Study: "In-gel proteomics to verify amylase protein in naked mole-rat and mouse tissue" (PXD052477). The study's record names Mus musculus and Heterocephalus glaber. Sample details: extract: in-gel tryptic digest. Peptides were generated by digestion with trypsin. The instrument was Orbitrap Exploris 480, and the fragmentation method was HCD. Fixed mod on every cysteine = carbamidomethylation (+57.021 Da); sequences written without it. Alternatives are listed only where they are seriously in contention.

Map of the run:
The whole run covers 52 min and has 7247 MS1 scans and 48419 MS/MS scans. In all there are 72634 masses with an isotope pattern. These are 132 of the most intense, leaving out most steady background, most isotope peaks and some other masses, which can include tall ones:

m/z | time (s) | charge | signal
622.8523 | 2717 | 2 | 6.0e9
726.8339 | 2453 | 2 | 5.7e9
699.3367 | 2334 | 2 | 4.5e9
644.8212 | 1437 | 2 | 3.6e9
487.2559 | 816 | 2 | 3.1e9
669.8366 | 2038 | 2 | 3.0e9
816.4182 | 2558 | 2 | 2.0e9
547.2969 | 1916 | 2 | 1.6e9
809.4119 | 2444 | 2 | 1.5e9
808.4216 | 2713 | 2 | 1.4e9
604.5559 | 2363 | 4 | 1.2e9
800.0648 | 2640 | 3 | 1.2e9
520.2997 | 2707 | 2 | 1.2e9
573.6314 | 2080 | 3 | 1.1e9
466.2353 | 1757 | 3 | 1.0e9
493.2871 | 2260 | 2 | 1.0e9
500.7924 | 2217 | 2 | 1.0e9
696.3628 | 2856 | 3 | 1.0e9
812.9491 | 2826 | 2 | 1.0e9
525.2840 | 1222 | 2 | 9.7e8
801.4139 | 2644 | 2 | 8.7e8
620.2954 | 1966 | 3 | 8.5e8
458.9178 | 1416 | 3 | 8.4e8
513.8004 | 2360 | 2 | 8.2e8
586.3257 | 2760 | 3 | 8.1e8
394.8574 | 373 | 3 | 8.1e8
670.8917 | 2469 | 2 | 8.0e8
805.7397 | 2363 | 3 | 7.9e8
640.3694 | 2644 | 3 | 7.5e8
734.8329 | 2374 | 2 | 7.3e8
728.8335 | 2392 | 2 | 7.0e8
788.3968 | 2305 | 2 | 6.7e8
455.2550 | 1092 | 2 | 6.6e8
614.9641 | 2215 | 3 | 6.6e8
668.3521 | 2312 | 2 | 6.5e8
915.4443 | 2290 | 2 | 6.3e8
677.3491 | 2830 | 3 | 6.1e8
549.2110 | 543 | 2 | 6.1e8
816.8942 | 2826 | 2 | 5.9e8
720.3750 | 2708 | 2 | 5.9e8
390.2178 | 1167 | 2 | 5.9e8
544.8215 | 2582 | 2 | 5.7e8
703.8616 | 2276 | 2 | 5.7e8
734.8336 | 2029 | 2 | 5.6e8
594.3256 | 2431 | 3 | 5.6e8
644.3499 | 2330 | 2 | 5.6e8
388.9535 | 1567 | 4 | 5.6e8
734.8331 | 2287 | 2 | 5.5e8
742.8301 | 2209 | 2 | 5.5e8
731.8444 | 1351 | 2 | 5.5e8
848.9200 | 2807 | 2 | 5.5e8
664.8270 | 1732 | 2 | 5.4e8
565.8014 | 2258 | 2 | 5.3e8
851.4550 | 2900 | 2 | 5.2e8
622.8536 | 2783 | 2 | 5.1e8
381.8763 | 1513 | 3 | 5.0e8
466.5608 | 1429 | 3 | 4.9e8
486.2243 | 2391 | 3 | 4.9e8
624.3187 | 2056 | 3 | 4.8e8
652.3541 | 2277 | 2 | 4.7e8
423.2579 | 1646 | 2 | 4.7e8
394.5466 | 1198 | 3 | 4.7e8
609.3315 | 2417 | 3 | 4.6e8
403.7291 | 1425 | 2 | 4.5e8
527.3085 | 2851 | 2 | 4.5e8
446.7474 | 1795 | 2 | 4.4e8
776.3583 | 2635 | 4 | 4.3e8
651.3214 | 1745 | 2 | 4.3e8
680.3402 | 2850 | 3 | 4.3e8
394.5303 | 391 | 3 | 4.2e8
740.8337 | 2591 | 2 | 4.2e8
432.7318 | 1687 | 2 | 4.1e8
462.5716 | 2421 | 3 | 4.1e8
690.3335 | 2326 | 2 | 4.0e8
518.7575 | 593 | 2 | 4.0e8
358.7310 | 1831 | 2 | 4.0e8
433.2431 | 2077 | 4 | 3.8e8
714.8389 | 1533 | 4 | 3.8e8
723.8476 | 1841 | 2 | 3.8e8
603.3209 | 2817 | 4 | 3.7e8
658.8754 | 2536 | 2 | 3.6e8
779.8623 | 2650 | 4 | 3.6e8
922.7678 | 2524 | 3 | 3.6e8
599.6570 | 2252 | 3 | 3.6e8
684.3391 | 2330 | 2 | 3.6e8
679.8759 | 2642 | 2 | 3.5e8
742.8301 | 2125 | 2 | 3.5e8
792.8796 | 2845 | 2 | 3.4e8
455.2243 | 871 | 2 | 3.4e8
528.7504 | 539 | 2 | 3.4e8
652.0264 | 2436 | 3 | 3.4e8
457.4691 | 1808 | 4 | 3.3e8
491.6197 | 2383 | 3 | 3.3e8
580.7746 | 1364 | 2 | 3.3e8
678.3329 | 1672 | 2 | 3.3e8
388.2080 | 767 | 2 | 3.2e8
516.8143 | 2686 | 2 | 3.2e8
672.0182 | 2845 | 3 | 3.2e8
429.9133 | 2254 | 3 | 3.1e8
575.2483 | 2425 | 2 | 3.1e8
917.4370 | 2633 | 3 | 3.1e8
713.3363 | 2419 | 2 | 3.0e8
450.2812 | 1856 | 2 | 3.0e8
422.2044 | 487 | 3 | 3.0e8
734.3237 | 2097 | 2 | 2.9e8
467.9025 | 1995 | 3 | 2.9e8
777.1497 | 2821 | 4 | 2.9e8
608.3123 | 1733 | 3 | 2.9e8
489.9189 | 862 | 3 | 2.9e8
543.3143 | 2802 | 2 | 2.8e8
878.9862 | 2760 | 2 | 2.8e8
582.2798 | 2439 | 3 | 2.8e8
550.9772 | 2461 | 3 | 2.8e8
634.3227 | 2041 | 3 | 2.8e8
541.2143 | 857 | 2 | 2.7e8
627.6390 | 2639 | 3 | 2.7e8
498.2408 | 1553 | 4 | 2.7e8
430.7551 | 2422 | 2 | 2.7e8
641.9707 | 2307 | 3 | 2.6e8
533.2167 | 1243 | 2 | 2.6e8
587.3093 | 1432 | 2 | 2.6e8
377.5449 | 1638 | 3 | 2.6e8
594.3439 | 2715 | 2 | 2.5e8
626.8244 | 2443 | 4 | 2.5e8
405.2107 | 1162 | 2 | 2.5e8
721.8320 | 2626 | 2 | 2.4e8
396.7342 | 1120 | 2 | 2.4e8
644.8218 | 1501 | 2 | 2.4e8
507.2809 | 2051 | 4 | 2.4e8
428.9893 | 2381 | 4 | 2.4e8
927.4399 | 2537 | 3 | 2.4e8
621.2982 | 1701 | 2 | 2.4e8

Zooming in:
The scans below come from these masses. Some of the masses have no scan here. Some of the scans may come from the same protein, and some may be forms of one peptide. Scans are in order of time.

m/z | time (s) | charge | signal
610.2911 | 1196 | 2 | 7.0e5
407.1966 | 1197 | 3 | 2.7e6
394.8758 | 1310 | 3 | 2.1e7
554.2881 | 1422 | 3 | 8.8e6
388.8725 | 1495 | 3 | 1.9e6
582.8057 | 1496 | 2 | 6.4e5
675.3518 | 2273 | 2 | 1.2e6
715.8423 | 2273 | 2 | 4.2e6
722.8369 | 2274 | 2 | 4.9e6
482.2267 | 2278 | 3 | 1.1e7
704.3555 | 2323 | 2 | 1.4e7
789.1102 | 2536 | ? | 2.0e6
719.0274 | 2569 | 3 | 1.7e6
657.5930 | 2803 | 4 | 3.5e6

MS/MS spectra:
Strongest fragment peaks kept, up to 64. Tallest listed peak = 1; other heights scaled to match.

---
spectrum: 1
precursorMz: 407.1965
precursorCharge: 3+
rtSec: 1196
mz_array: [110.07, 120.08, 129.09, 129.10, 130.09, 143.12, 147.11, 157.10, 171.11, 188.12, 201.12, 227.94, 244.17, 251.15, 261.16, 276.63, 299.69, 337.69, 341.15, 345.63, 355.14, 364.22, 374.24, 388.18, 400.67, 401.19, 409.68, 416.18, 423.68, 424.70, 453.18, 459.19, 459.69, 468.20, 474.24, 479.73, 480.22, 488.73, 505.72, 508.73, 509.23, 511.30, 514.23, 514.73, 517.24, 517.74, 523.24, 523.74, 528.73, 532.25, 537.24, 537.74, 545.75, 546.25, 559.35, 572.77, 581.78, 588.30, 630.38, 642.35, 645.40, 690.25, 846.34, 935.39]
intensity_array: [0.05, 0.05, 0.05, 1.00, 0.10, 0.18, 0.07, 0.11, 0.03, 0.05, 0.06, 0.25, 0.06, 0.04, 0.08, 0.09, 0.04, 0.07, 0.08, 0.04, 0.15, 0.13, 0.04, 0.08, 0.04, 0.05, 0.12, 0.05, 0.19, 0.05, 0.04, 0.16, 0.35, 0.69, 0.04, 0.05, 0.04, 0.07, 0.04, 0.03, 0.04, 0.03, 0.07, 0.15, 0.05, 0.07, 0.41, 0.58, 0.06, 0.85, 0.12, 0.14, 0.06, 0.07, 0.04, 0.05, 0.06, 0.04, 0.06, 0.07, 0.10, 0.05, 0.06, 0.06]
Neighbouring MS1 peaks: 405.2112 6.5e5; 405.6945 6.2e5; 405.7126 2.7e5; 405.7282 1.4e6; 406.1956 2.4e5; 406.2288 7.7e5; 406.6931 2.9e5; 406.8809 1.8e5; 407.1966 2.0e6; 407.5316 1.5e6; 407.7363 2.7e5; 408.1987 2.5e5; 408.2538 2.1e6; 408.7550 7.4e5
Peak assignments: 147.11 is y1, 261.16 is y2, 374.24 is y3, 511.30 is y4, 488.73 is y8++, 532.25 is y9++, 581.78 is y10++, 157.10 is b2, 846.34 is b8, 480.22 is b9++, 537.24 is b10++, 130.09 is y1-NH3, 479.73 is y8-H2O++, 523.24 is y9-H2O++, 523.74 is y9-NH3++, 572.77 is y10-H2O++, 528.73 is b10-NH3++, 129.10 is a2, 401.19 is p-H2O+++, 143.12 is internal-AV-CO, 171.11 is internal-AV, 251.15 is internal-HI, 110.07 is immonium H, 537.74 is b10++ isotope
Sequences that fit: {"GVSQAVEHINK with a calcium ion in place of two protons (+37.947 Da) (unlocalised)": "90%"}

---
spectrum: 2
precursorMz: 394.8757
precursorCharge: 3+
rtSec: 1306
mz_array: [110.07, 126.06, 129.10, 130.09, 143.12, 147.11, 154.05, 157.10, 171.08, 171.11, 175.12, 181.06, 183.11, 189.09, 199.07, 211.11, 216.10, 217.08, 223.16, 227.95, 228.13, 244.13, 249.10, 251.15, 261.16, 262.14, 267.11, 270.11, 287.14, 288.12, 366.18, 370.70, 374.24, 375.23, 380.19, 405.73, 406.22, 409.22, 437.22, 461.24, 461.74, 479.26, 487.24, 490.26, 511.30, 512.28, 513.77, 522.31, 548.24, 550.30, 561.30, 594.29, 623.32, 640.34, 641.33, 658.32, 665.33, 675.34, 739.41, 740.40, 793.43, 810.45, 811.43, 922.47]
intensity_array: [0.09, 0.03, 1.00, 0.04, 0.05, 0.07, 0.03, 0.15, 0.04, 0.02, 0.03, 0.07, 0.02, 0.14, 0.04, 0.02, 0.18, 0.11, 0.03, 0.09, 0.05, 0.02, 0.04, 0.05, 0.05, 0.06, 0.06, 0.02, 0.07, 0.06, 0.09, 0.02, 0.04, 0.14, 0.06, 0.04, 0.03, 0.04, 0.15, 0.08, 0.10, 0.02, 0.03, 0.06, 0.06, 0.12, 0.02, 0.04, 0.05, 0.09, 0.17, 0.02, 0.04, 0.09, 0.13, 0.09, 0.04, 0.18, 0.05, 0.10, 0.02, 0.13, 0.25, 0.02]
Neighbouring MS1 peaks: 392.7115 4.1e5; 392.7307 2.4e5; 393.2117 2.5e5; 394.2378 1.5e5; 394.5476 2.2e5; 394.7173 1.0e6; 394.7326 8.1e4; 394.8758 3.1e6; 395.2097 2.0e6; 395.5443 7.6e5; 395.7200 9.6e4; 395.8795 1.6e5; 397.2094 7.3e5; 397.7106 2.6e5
Compared with scan 1, this peptide measures about 36.96 Da lighter. Shared peaks include scan 1's b2 and y1. Shifted by that mass, divided by the ion's charge: that scan's y9++ to 513.77.
Peak assignments: 147.11 is y1, 262.14 is y2, 512.28 is y4, 641.33 is y5, 740.40 is y6, 370.70 is y6++, 811.43 is y7, 406.22 is y7++, 513.77 is y9++, 157.10 is b2, 244.13 is b3, 461.24 is b9++, 130.09 is y1-NH3, 623.32 is y5-H2O, 793.43 is y7-H2O, 922.47 is y8-NH3, 461.74 is y8-NH3++, 129.10 is a2, 143.12 is internal-AV-CO, 171.11 is internal-AV, 216.10 is internal-SQ, 223.16 is internal-HI-CO, 249.10 is internal-EH-H2O, 251.15 is internal-HI, 267.11 is internal-EH, 287.14 is internal-SQA, 366.18 is internal-VEH, 380.19 is internal-EHI, 437.22 is internal-AVEH, 479.26 is internal-VEHI, 110.07 is immonium H
Sequences that fit: {"GVSQAVEHIN[Deamidated]K": "90%"}

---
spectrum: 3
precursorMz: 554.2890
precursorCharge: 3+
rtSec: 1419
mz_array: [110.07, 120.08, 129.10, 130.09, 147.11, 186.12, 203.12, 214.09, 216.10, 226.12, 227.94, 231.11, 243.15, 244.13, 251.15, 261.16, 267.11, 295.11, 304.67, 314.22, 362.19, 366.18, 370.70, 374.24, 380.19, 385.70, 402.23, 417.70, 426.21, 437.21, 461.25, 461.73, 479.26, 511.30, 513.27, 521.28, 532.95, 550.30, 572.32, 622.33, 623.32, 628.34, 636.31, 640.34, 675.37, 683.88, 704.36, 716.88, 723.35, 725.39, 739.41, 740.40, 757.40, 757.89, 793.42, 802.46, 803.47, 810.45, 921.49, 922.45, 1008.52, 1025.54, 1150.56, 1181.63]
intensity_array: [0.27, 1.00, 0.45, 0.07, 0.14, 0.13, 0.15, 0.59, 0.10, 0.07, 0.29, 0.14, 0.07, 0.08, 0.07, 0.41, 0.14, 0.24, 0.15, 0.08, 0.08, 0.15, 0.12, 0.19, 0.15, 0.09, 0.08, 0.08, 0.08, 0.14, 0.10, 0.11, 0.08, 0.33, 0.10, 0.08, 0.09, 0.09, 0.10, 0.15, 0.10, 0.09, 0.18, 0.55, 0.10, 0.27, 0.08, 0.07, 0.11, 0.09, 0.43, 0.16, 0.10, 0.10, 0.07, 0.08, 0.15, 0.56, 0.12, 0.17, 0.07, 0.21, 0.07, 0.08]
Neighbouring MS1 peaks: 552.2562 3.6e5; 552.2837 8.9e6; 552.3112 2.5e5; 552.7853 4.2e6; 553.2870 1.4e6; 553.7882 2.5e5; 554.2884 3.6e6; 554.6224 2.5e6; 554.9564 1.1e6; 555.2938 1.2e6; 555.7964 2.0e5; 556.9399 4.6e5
Relative to scan 1, this peptide measures about 441.28 Da heavier. The peaks in common include that scan's y1, y2, y3 and y4.
Peak assignments: 147.11 is y1, 261.16 is y2, 374.24 is y3, 511.30 is y4, 640.34 is y5, 739.41 is y6, 810.45 is y7, 1025.54 is y9, 513.27 is y9++, 1181.63 is y11, 683.88 is y13++, 757.40 is y14++, 295.11 is b2, 636.31 is b6, 723.35 is b7, 426.21 is b8++, 922.45 is b9, 461.73 is b9++, 1150.56 is b11, 129.10 is y1-H2O, 130.09 is y1-NH3, 243.15 is y2-H2O, 244.13 is y2-NH3, 622.33 is y5-H2O, 623.32 is y5-NH3, 793.42 is y7-NH3, 921.49 is y8-NH3, 461.25 is y8-NH3++, 1008.52 is y9-NH3, 675.37 is y13-NH3++, 725.39 is y14-CH4SO++, 231.11 is b2-CH4SO, 572.32 is b6-CH4SO, 417.70 is b8-NH3++, 532.95 is p-CH4SO+++, 186.12 is internal-GK, 216.10 is internal-SQ, 251.15 is internal-HI, 267.11 is internal-EH, 362.19 is internal-EHI-H2O, 366.18 is internal-VEH, 380.19 is internal-EHI, 437.21 is internal-AVEH, 479.26 is internal-VEHI, 110.07 is immonium H, 120.08 is immonium F, 757.89 is y14++ isotope
Sequences that fit: {"FM[Oxidation]GKGVSQAVEHINK": "99%"}

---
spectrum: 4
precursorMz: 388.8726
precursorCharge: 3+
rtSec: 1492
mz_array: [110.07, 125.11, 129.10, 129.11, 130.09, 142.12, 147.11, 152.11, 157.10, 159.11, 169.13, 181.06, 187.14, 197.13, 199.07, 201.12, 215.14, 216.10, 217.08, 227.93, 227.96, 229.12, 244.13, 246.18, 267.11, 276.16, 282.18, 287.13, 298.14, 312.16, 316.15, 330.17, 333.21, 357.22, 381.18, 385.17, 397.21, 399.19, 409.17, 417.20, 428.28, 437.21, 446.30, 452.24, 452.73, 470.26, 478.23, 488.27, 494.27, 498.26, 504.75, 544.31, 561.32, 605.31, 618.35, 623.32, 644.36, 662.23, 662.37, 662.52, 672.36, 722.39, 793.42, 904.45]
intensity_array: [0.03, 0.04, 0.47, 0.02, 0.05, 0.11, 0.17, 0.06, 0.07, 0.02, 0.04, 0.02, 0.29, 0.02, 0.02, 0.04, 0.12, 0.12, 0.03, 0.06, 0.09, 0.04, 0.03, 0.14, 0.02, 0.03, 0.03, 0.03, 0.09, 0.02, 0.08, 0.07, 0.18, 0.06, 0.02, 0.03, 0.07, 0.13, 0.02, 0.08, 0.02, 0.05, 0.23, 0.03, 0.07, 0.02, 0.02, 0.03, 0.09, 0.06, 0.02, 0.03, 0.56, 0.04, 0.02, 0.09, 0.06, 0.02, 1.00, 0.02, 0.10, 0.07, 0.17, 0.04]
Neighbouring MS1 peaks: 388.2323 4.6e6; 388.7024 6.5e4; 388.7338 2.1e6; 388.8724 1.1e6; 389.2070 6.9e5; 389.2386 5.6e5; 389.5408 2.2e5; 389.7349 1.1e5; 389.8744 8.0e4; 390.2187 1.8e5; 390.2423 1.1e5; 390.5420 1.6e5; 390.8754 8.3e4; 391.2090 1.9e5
Compared with scan 2, this peptide measures about 18.01 Da lighter. Shared peaks include that scan's b2, b3 and y1. Shifted by that mass, divided by the ion's charge: that scan's y4 to 494.27, y5 to 623.32, y6 to 722.39, y7 to 793.42, y7++ to 397.21.
Peak assignments: 147.11 is y1, 357.22 is y3, 494.27 is y4, 623.32 is y5, 312.16 is y5++, 722.39 is y6, 793.42 is y7, 397.21 is y7++, 504.75 is y9++, 157.10 is b2, 244.13 is b3, 130.09 is y1-NH3, 605.31 is y5-H2O, 904.45 is b9-NH3, 452.24 is b9-H2O++, 452.73 is b9-NH3++, 129.10 is a2, 287.13 is internal-SQA, 437.21 is internal-AVEH, 110.07 is immonium H
Sequences that fit: {"GVSQAVEHIN[Ammonia-loss]K": "75%"}

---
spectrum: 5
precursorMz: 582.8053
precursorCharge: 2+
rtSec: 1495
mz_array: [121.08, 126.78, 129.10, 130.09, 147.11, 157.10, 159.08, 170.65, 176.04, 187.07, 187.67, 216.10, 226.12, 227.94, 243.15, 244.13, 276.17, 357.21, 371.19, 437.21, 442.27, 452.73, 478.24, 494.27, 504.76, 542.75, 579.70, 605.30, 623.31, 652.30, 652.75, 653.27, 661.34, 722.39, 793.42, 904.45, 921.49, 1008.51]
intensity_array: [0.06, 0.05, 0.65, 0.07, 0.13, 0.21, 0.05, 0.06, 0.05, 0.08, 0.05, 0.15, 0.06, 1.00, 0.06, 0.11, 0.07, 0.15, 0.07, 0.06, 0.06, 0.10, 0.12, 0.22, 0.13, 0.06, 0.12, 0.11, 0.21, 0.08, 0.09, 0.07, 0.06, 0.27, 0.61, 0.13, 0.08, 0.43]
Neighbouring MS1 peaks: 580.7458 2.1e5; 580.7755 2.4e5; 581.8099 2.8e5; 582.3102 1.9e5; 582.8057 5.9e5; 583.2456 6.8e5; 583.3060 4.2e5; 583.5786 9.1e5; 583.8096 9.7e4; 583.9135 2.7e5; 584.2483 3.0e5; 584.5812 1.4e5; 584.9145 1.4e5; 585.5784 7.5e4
Relative to scan 2, the neutral mass is about 18.01 Da lighter. The peaks in common include scan 2's b2, b3 and y1. Moved by the same mass, divided by the ion's charge: that scan's y4 to 494.27, y5 to 623.31, y6 to 722.39, y7 to 793.42, y9++ to 504.76.
Peak assignments: 147.11 is y1, 357.21 is y3, 494.27 is y4, 623.31 is y5, 722.39 is y6, 793.42 is y7, 1008.51 is y9, 504.76 is y9++, 157.10 is b2, 244.13 is b3, 921.49 is b9, 130.09 is y1-NH3, 605.30 is y5-H2O, 226.12 is b3-H2O, 904.45 is b9-NH3, 452.73 is b9-NH3++, 129.10 is a2, 216.10 is internal-SQ, 437.21 is internal-AVEH
Sequences that fit: {"GVSQAVEHIN[Ammonia-loss]K": "70%"}

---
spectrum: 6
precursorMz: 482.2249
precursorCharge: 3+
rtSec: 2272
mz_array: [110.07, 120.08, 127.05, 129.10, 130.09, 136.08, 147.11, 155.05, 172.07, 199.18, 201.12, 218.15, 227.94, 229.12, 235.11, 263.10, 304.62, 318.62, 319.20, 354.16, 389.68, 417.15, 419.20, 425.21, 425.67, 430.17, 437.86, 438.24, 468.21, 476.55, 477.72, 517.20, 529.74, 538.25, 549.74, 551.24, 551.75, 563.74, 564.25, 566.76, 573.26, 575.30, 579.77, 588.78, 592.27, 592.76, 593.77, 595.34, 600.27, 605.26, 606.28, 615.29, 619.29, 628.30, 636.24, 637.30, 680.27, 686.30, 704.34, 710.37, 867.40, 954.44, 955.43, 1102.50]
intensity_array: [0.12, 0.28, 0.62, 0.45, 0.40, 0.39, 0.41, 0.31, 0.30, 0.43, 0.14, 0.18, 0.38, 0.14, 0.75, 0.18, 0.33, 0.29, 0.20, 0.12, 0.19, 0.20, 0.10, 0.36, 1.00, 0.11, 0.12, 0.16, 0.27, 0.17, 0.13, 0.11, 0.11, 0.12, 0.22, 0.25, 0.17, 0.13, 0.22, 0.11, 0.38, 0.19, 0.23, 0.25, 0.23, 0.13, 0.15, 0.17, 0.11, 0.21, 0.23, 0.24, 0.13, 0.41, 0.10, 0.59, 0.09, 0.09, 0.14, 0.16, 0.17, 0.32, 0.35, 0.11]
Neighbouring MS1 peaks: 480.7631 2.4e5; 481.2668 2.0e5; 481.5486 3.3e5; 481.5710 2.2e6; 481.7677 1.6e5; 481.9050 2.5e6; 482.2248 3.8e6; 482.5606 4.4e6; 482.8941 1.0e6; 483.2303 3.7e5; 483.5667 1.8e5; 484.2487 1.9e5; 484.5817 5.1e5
Peak assignments: 147.11 is y1, 218.15 is y2, 319.20 is y3, 595.34 is y5, 710.37 is y6, 538.25 is y9++, 588.78 is y10++, 637.30 is y11++, 425.21 is y11+++, 172.07 is b2, 129.10 is y1-H2O, 130.09 is y1-NH3, 201.12 is y2-NH3, 529.74 is y9-NH3++, 579.77 is y10-H2O++, 628.30 is y11-H2O++, 155.05 is b2-NH3, 476.55 is p-NH3+++, 136.08 is immonium Y
Sequences that fit: {"GNPTVEVDLYTAK, carrying a calcium ion in place of two protons (+37.947 Da) at an undetermined site": "90%"}

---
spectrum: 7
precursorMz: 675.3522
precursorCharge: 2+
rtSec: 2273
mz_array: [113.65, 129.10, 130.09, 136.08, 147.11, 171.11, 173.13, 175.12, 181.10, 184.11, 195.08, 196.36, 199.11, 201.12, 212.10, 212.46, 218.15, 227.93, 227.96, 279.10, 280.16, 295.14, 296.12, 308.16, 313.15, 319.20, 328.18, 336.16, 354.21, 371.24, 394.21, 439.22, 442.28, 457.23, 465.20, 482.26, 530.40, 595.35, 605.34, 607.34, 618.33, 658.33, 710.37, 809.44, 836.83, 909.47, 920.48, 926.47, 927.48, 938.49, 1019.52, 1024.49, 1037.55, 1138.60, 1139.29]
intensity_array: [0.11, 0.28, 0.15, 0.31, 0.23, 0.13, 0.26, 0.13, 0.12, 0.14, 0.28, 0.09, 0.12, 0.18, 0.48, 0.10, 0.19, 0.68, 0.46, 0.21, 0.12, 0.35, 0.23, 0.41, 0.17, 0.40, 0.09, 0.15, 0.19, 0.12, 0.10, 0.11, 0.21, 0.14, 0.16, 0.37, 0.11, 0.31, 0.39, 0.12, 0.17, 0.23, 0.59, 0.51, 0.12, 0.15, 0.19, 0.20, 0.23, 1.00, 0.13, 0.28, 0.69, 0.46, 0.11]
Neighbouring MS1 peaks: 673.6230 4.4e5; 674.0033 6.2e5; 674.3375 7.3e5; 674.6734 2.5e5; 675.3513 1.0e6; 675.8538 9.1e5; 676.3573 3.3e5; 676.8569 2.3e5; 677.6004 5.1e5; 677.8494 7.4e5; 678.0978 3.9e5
Against scan 6, this peptide measures about 94.96 Da lighter. Recurring here: scan 6's y1, y2, y3, y5 and y6.
Peak assignments: 147.11 is y1, 218.15 is y2, 319.20 is y3, 482.26 is y4, 595.35 is y5, 710.37 is y6, 809.44 is y7, 938.49 is y8, 1037.55 is y9, 1138.60 is y10, 618.33 is y11++, 212.10 is b2, 313.15 is b3, 129.10 is y1-H2O, 130.09 is y1-NH3, 201.12 is y2-NH3, 920.48 is y8-H2O, 195.08 is b2-NH3, 295.14 is b3-H2O, 296.12 is b3-NH3, 394.21 is b4-H2O, 184.11 is a2, 171.11 is internal-PT-CO, 181.10 is internal-PT-H2O, 199.11 is internal-PT, 336.16 is internal-YTA, 457.23 is internal-EVDL, 136.08 is immonium Y
Sequences that fit: {"NPTVEVDLYTAK": "99%"}

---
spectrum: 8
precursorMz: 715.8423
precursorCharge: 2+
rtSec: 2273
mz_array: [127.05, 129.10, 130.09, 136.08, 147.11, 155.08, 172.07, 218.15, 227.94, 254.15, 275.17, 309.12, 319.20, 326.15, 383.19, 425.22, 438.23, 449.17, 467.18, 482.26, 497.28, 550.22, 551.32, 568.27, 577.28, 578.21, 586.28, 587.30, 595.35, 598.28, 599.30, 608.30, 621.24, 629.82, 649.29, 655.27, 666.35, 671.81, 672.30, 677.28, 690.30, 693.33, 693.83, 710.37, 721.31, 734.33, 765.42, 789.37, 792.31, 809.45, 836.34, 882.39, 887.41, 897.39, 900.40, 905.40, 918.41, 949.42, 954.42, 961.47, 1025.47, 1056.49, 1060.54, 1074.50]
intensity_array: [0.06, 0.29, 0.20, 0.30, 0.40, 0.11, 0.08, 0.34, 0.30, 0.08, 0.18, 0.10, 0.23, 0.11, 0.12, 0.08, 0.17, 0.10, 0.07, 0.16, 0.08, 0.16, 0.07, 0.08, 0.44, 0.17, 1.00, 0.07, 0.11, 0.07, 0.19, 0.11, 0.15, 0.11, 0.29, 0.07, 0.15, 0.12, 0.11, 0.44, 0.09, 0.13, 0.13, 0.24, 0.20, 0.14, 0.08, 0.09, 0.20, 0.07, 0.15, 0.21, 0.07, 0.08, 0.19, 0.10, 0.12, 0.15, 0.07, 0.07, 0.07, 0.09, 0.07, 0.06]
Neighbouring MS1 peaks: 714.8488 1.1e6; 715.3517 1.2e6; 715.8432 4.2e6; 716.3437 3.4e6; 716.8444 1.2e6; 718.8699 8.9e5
Compared with scan 6, the neutral mass is about 13.98 Da lighter. Recurring here: scan 6's b2, y1, y2, y3, y5 and y6.
Peak assignments: 147.11 is y1, 218.15 is y2, 319.20 is y3, 482.26 is y4, 595.35 is y5, 710.37 is y6, 809.45 is y7, 172.07 is b2, 721.31 is b7, 836.34 is b8, 949.42 is b9, 129.10 is y1-H2O, 130.09 is y1-NH3, 136.08 is immonium Y
Sequences that fit: {"GNPTVEVDLYTAK with an aluminium ion in place of three protons (+23.958 Da) (unlocalised)": "90%"}

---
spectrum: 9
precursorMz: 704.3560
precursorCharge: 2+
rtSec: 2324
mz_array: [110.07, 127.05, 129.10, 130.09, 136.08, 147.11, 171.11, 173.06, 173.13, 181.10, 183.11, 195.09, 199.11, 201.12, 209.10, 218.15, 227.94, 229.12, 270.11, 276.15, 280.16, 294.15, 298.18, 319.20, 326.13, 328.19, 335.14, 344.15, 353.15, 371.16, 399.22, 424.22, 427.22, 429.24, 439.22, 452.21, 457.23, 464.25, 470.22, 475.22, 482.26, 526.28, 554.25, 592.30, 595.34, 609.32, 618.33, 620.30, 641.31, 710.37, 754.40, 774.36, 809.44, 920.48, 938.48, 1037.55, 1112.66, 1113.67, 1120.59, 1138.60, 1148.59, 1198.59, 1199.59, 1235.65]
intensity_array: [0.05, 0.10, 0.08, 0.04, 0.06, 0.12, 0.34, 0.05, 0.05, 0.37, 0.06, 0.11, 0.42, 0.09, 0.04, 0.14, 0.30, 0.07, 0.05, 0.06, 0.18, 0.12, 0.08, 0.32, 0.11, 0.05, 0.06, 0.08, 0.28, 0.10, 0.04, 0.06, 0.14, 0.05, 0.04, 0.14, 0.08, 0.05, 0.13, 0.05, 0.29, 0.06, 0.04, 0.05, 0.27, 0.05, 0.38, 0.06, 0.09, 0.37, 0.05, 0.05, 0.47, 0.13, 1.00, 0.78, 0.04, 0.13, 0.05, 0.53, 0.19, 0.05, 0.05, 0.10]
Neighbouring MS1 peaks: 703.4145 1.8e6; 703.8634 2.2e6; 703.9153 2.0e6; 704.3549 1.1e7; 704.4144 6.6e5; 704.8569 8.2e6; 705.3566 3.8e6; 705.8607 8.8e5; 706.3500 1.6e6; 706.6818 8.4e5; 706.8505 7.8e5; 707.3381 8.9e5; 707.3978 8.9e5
Relative to scan 8, this peptide measures about 22.97 Da lighter. Shared peaks include scan 8's y1, y2, y3, y4, y5, y6 and y7.
Peak assignments: 147.11 is y1, 218.15 is y2, 319.20 is y3, 482.26 is y4, 595.34 is y5, 710.37 is y6, 809.44 is y7, 938.48 is y8, 1037.55 is y9, 1138.60 is y10, 1235.65 is y11, 618.33 is y11++, 173.06 is b2, 270.11 is b3, 371.16 is b4, 470.22 is b5, 129.10 is y1-H2O, 130.09 is y1-NH3, 201.12 is y2-NH3, 464.25 is y4-H2O, 920.48 is y8-H2O, 1120.59 is y10-H2O, 609.32 is y11-H2O++, 353.15 is b4-H2O, 452.21 is b5-H2O, 171.11 is internal-PT-CO, 181.10 is internal-PT-H2O, 199.11 is internal-PT, 229.12 is internal-VE, 280.16 is internal-PTV-H2O, 298.18 is internal-PTV, 326.13 is internal-EVD-H2O, 328.19 is internal-VEV, 344.15 is internal-EVD, 427.22 is internal-PTVE, 429.24 is internal-TVEV, 457.23 is internal-EVDL, 641.31 is internal-PTVEVD, 136.08 is immonium Y
Sequences that fit: {"GN[Deamidated]PTVEVDLYTAK": "95%"}

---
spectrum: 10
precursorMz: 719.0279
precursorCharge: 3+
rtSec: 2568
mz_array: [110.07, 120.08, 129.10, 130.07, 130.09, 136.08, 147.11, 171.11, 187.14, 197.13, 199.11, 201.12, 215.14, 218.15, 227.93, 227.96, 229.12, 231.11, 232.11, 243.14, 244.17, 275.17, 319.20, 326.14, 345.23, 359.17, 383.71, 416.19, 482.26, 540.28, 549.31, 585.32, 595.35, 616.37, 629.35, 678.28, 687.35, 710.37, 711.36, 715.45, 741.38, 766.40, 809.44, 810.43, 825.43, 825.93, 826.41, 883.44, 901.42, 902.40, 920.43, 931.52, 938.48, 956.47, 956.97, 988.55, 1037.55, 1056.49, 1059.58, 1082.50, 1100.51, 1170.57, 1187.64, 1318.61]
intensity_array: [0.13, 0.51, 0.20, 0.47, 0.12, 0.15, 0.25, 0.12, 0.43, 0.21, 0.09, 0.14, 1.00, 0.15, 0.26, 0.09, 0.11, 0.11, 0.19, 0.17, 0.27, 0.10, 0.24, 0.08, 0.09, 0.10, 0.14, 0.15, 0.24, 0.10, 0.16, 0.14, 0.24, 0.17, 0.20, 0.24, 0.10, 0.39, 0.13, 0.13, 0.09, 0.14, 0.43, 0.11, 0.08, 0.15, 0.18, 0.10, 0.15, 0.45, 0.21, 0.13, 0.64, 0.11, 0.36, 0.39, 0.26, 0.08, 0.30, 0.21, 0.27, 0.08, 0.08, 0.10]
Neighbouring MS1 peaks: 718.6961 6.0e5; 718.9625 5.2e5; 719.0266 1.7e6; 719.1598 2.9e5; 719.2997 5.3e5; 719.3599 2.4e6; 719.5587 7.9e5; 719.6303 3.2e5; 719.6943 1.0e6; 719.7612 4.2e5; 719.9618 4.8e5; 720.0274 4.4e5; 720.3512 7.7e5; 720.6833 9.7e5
Relative to scan 9, the neutral mass is about 747.36 Da heavier. The peaks in common include that scan's y2, y3, y4, y5, y6, y7, y8 and y9. Moved by the same mass: that scan's b2 to 920.43 (b8 here).
Peak assignments: 147.11 is y1, 218.15 is y2, 319.20 is y3, 482.26 is y4, 595.35 is y5, 710.37 is y6, 809.44 is y7, 938.48 is y8, 1037.55 is y9, 825.93 is y15++, 883.44 is y16++, 956.97 is y17++, 243.14 is b2, 920.43 is b8, 129.10 is y1-H2O, 130.09 is y1-NH3, 201.12 is y2-NH3, 902.40 is b8-H2O, 1100.51 is b10-H2O, 215.14 is a2, 171.11 is internal-PT-CO, 199.11 is internal-PT, 229.12 is internal-VE, 359.17 is internal-DSR, 416.19 is internal-DSRG, 120.08 is immonium F, 136.08 is immonium Y
Sequences that fit: {"EIFDSRGN[Deamidated]PTVEVDLYTAK": "90%"}

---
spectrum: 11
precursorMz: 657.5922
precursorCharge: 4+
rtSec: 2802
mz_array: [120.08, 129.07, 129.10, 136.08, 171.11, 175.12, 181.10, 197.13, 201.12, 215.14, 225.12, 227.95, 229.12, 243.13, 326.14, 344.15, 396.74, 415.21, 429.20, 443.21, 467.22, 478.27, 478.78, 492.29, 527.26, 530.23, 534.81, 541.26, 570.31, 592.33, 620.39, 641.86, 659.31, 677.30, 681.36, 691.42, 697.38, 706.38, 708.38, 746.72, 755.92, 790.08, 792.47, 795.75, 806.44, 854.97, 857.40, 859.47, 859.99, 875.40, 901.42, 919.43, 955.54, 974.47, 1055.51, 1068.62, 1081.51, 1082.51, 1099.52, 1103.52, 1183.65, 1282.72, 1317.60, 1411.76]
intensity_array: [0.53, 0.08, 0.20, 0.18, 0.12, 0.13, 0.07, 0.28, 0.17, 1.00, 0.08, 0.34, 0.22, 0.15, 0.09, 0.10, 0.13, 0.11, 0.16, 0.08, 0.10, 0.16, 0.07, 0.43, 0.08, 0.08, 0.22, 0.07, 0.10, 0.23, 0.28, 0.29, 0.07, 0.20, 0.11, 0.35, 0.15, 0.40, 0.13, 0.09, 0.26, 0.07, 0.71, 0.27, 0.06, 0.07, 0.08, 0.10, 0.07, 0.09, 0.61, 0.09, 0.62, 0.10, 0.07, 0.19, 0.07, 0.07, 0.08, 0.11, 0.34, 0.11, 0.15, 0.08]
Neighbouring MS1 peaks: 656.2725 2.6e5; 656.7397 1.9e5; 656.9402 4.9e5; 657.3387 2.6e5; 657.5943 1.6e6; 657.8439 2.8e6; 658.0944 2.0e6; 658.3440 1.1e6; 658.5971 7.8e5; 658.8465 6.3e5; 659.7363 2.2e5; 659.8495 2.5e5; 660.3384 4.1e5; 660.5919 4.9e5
Peak assignments: 175.12 is y1, 492.29 is y4, 620.39 is y5, 691.42 is y6, 792.47 is y7, 396.74 is y7++, 955.54 is y8, 478.27 is y8++, 1068.62 is y9, 534.81 is y9++, 1183.65 is y10, 592.33 is y10++, 1282.72 is y11, 641.86 is y11++, 1411.76 is y12, 706.38 is y12++, 755.92 is y13++, 806.44 is y14++, 854.97 is y15++, 570.31 is y15+++, 708.38 is y19+++, 746.72 is y20+++, 795.75 is y21+++, 243.13 is b2, 919.43 is b8, 697.38 is y12-H2O++, 225.12 is b2-H2O, 901.42 is b8-H2O, 1099.52 is b10-H2O, 215.14 is a2, 171.11 is internal-GL, 201.12 is internal-TV, 229.12 is internal-VE, 326.14 is internal-EVD-H2O, 344.15 is internal-EVD, 415.21 is internal-SRGN, 443.21 is internal-VEVD, 120.08 is immonium F, 136.08 is immonium Y
Sequences that fit: {"EIFDSRGNPTVEVDLYTAKGLFR": "99%"}

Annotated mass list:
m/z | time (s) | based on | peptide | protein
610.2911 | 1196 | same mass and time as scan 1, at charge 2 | GVSQAVEHINK with a calcium ion in place of two protons (+37.947 Da); the site is not settled | Eno1
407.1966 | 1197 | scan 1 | GVSQAVEHINK with a calcium ion in place of two protons (+37.947 Da) (unlocalised) | Eno1
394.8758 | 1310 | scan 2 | GVSQAVEHIN[Deamidated]K | Eno1
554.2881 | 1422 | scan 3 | FM[Oxidation]GKGVSQAVEHINK | Eno1
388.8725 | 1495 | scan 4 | GVSQAVEHIN[Ammonia-loss]K (uncertain) | Eno1, if the peptide is right
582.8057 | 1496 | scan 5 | GVSQAVEHIN[Ammonia-loss]K (uncertain) | Eno1, if the peptide is right
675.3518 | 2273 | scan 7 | NPTVEVDLYTAK | Eno1 (or a close relative)
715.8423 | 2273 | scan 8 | GNPTVEVDLYTAK, carrying an aluminium ion in place of three protons (+23.958 Da) at an undetermined site | Eno1 (or a close relative)
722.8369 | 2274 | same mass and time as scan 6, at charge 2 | GNPTVEVDLYTAK and a calcium ion in place of two protons (+37.947 Da), position not fixed by the fragments | Eno1 (or a close relative)
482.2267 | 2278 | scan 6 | GNPTVEVDLYTAK + a calcium ion in place of two protons (+37.947 Da) (site open) | Eno1 (or a close relative)
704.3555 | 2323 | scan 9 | GN[Deamidated]PTVEVDLYTAK | Eno1 (or a close relative)
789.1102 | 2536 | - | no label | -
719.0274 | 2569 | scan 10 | EIFDSRGN[Deamidated]PTVEVDLYTAK | Eno1
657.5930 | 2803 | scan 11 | EIFDSRGNPTVEVDLYTAKGLFR | Eno1

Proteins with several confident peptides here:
- Scans 1, 2, 3, 6, 7, 8, 9, 10 and 11: 6 peptides of Alpha-enolase (Eno1, P17182, Mus musculus). These scans cover residues 10-32 and 57-71 of its 434 residues. 2 of the peptides could also come from a close relative. Scans 4 and 5 may belong here too.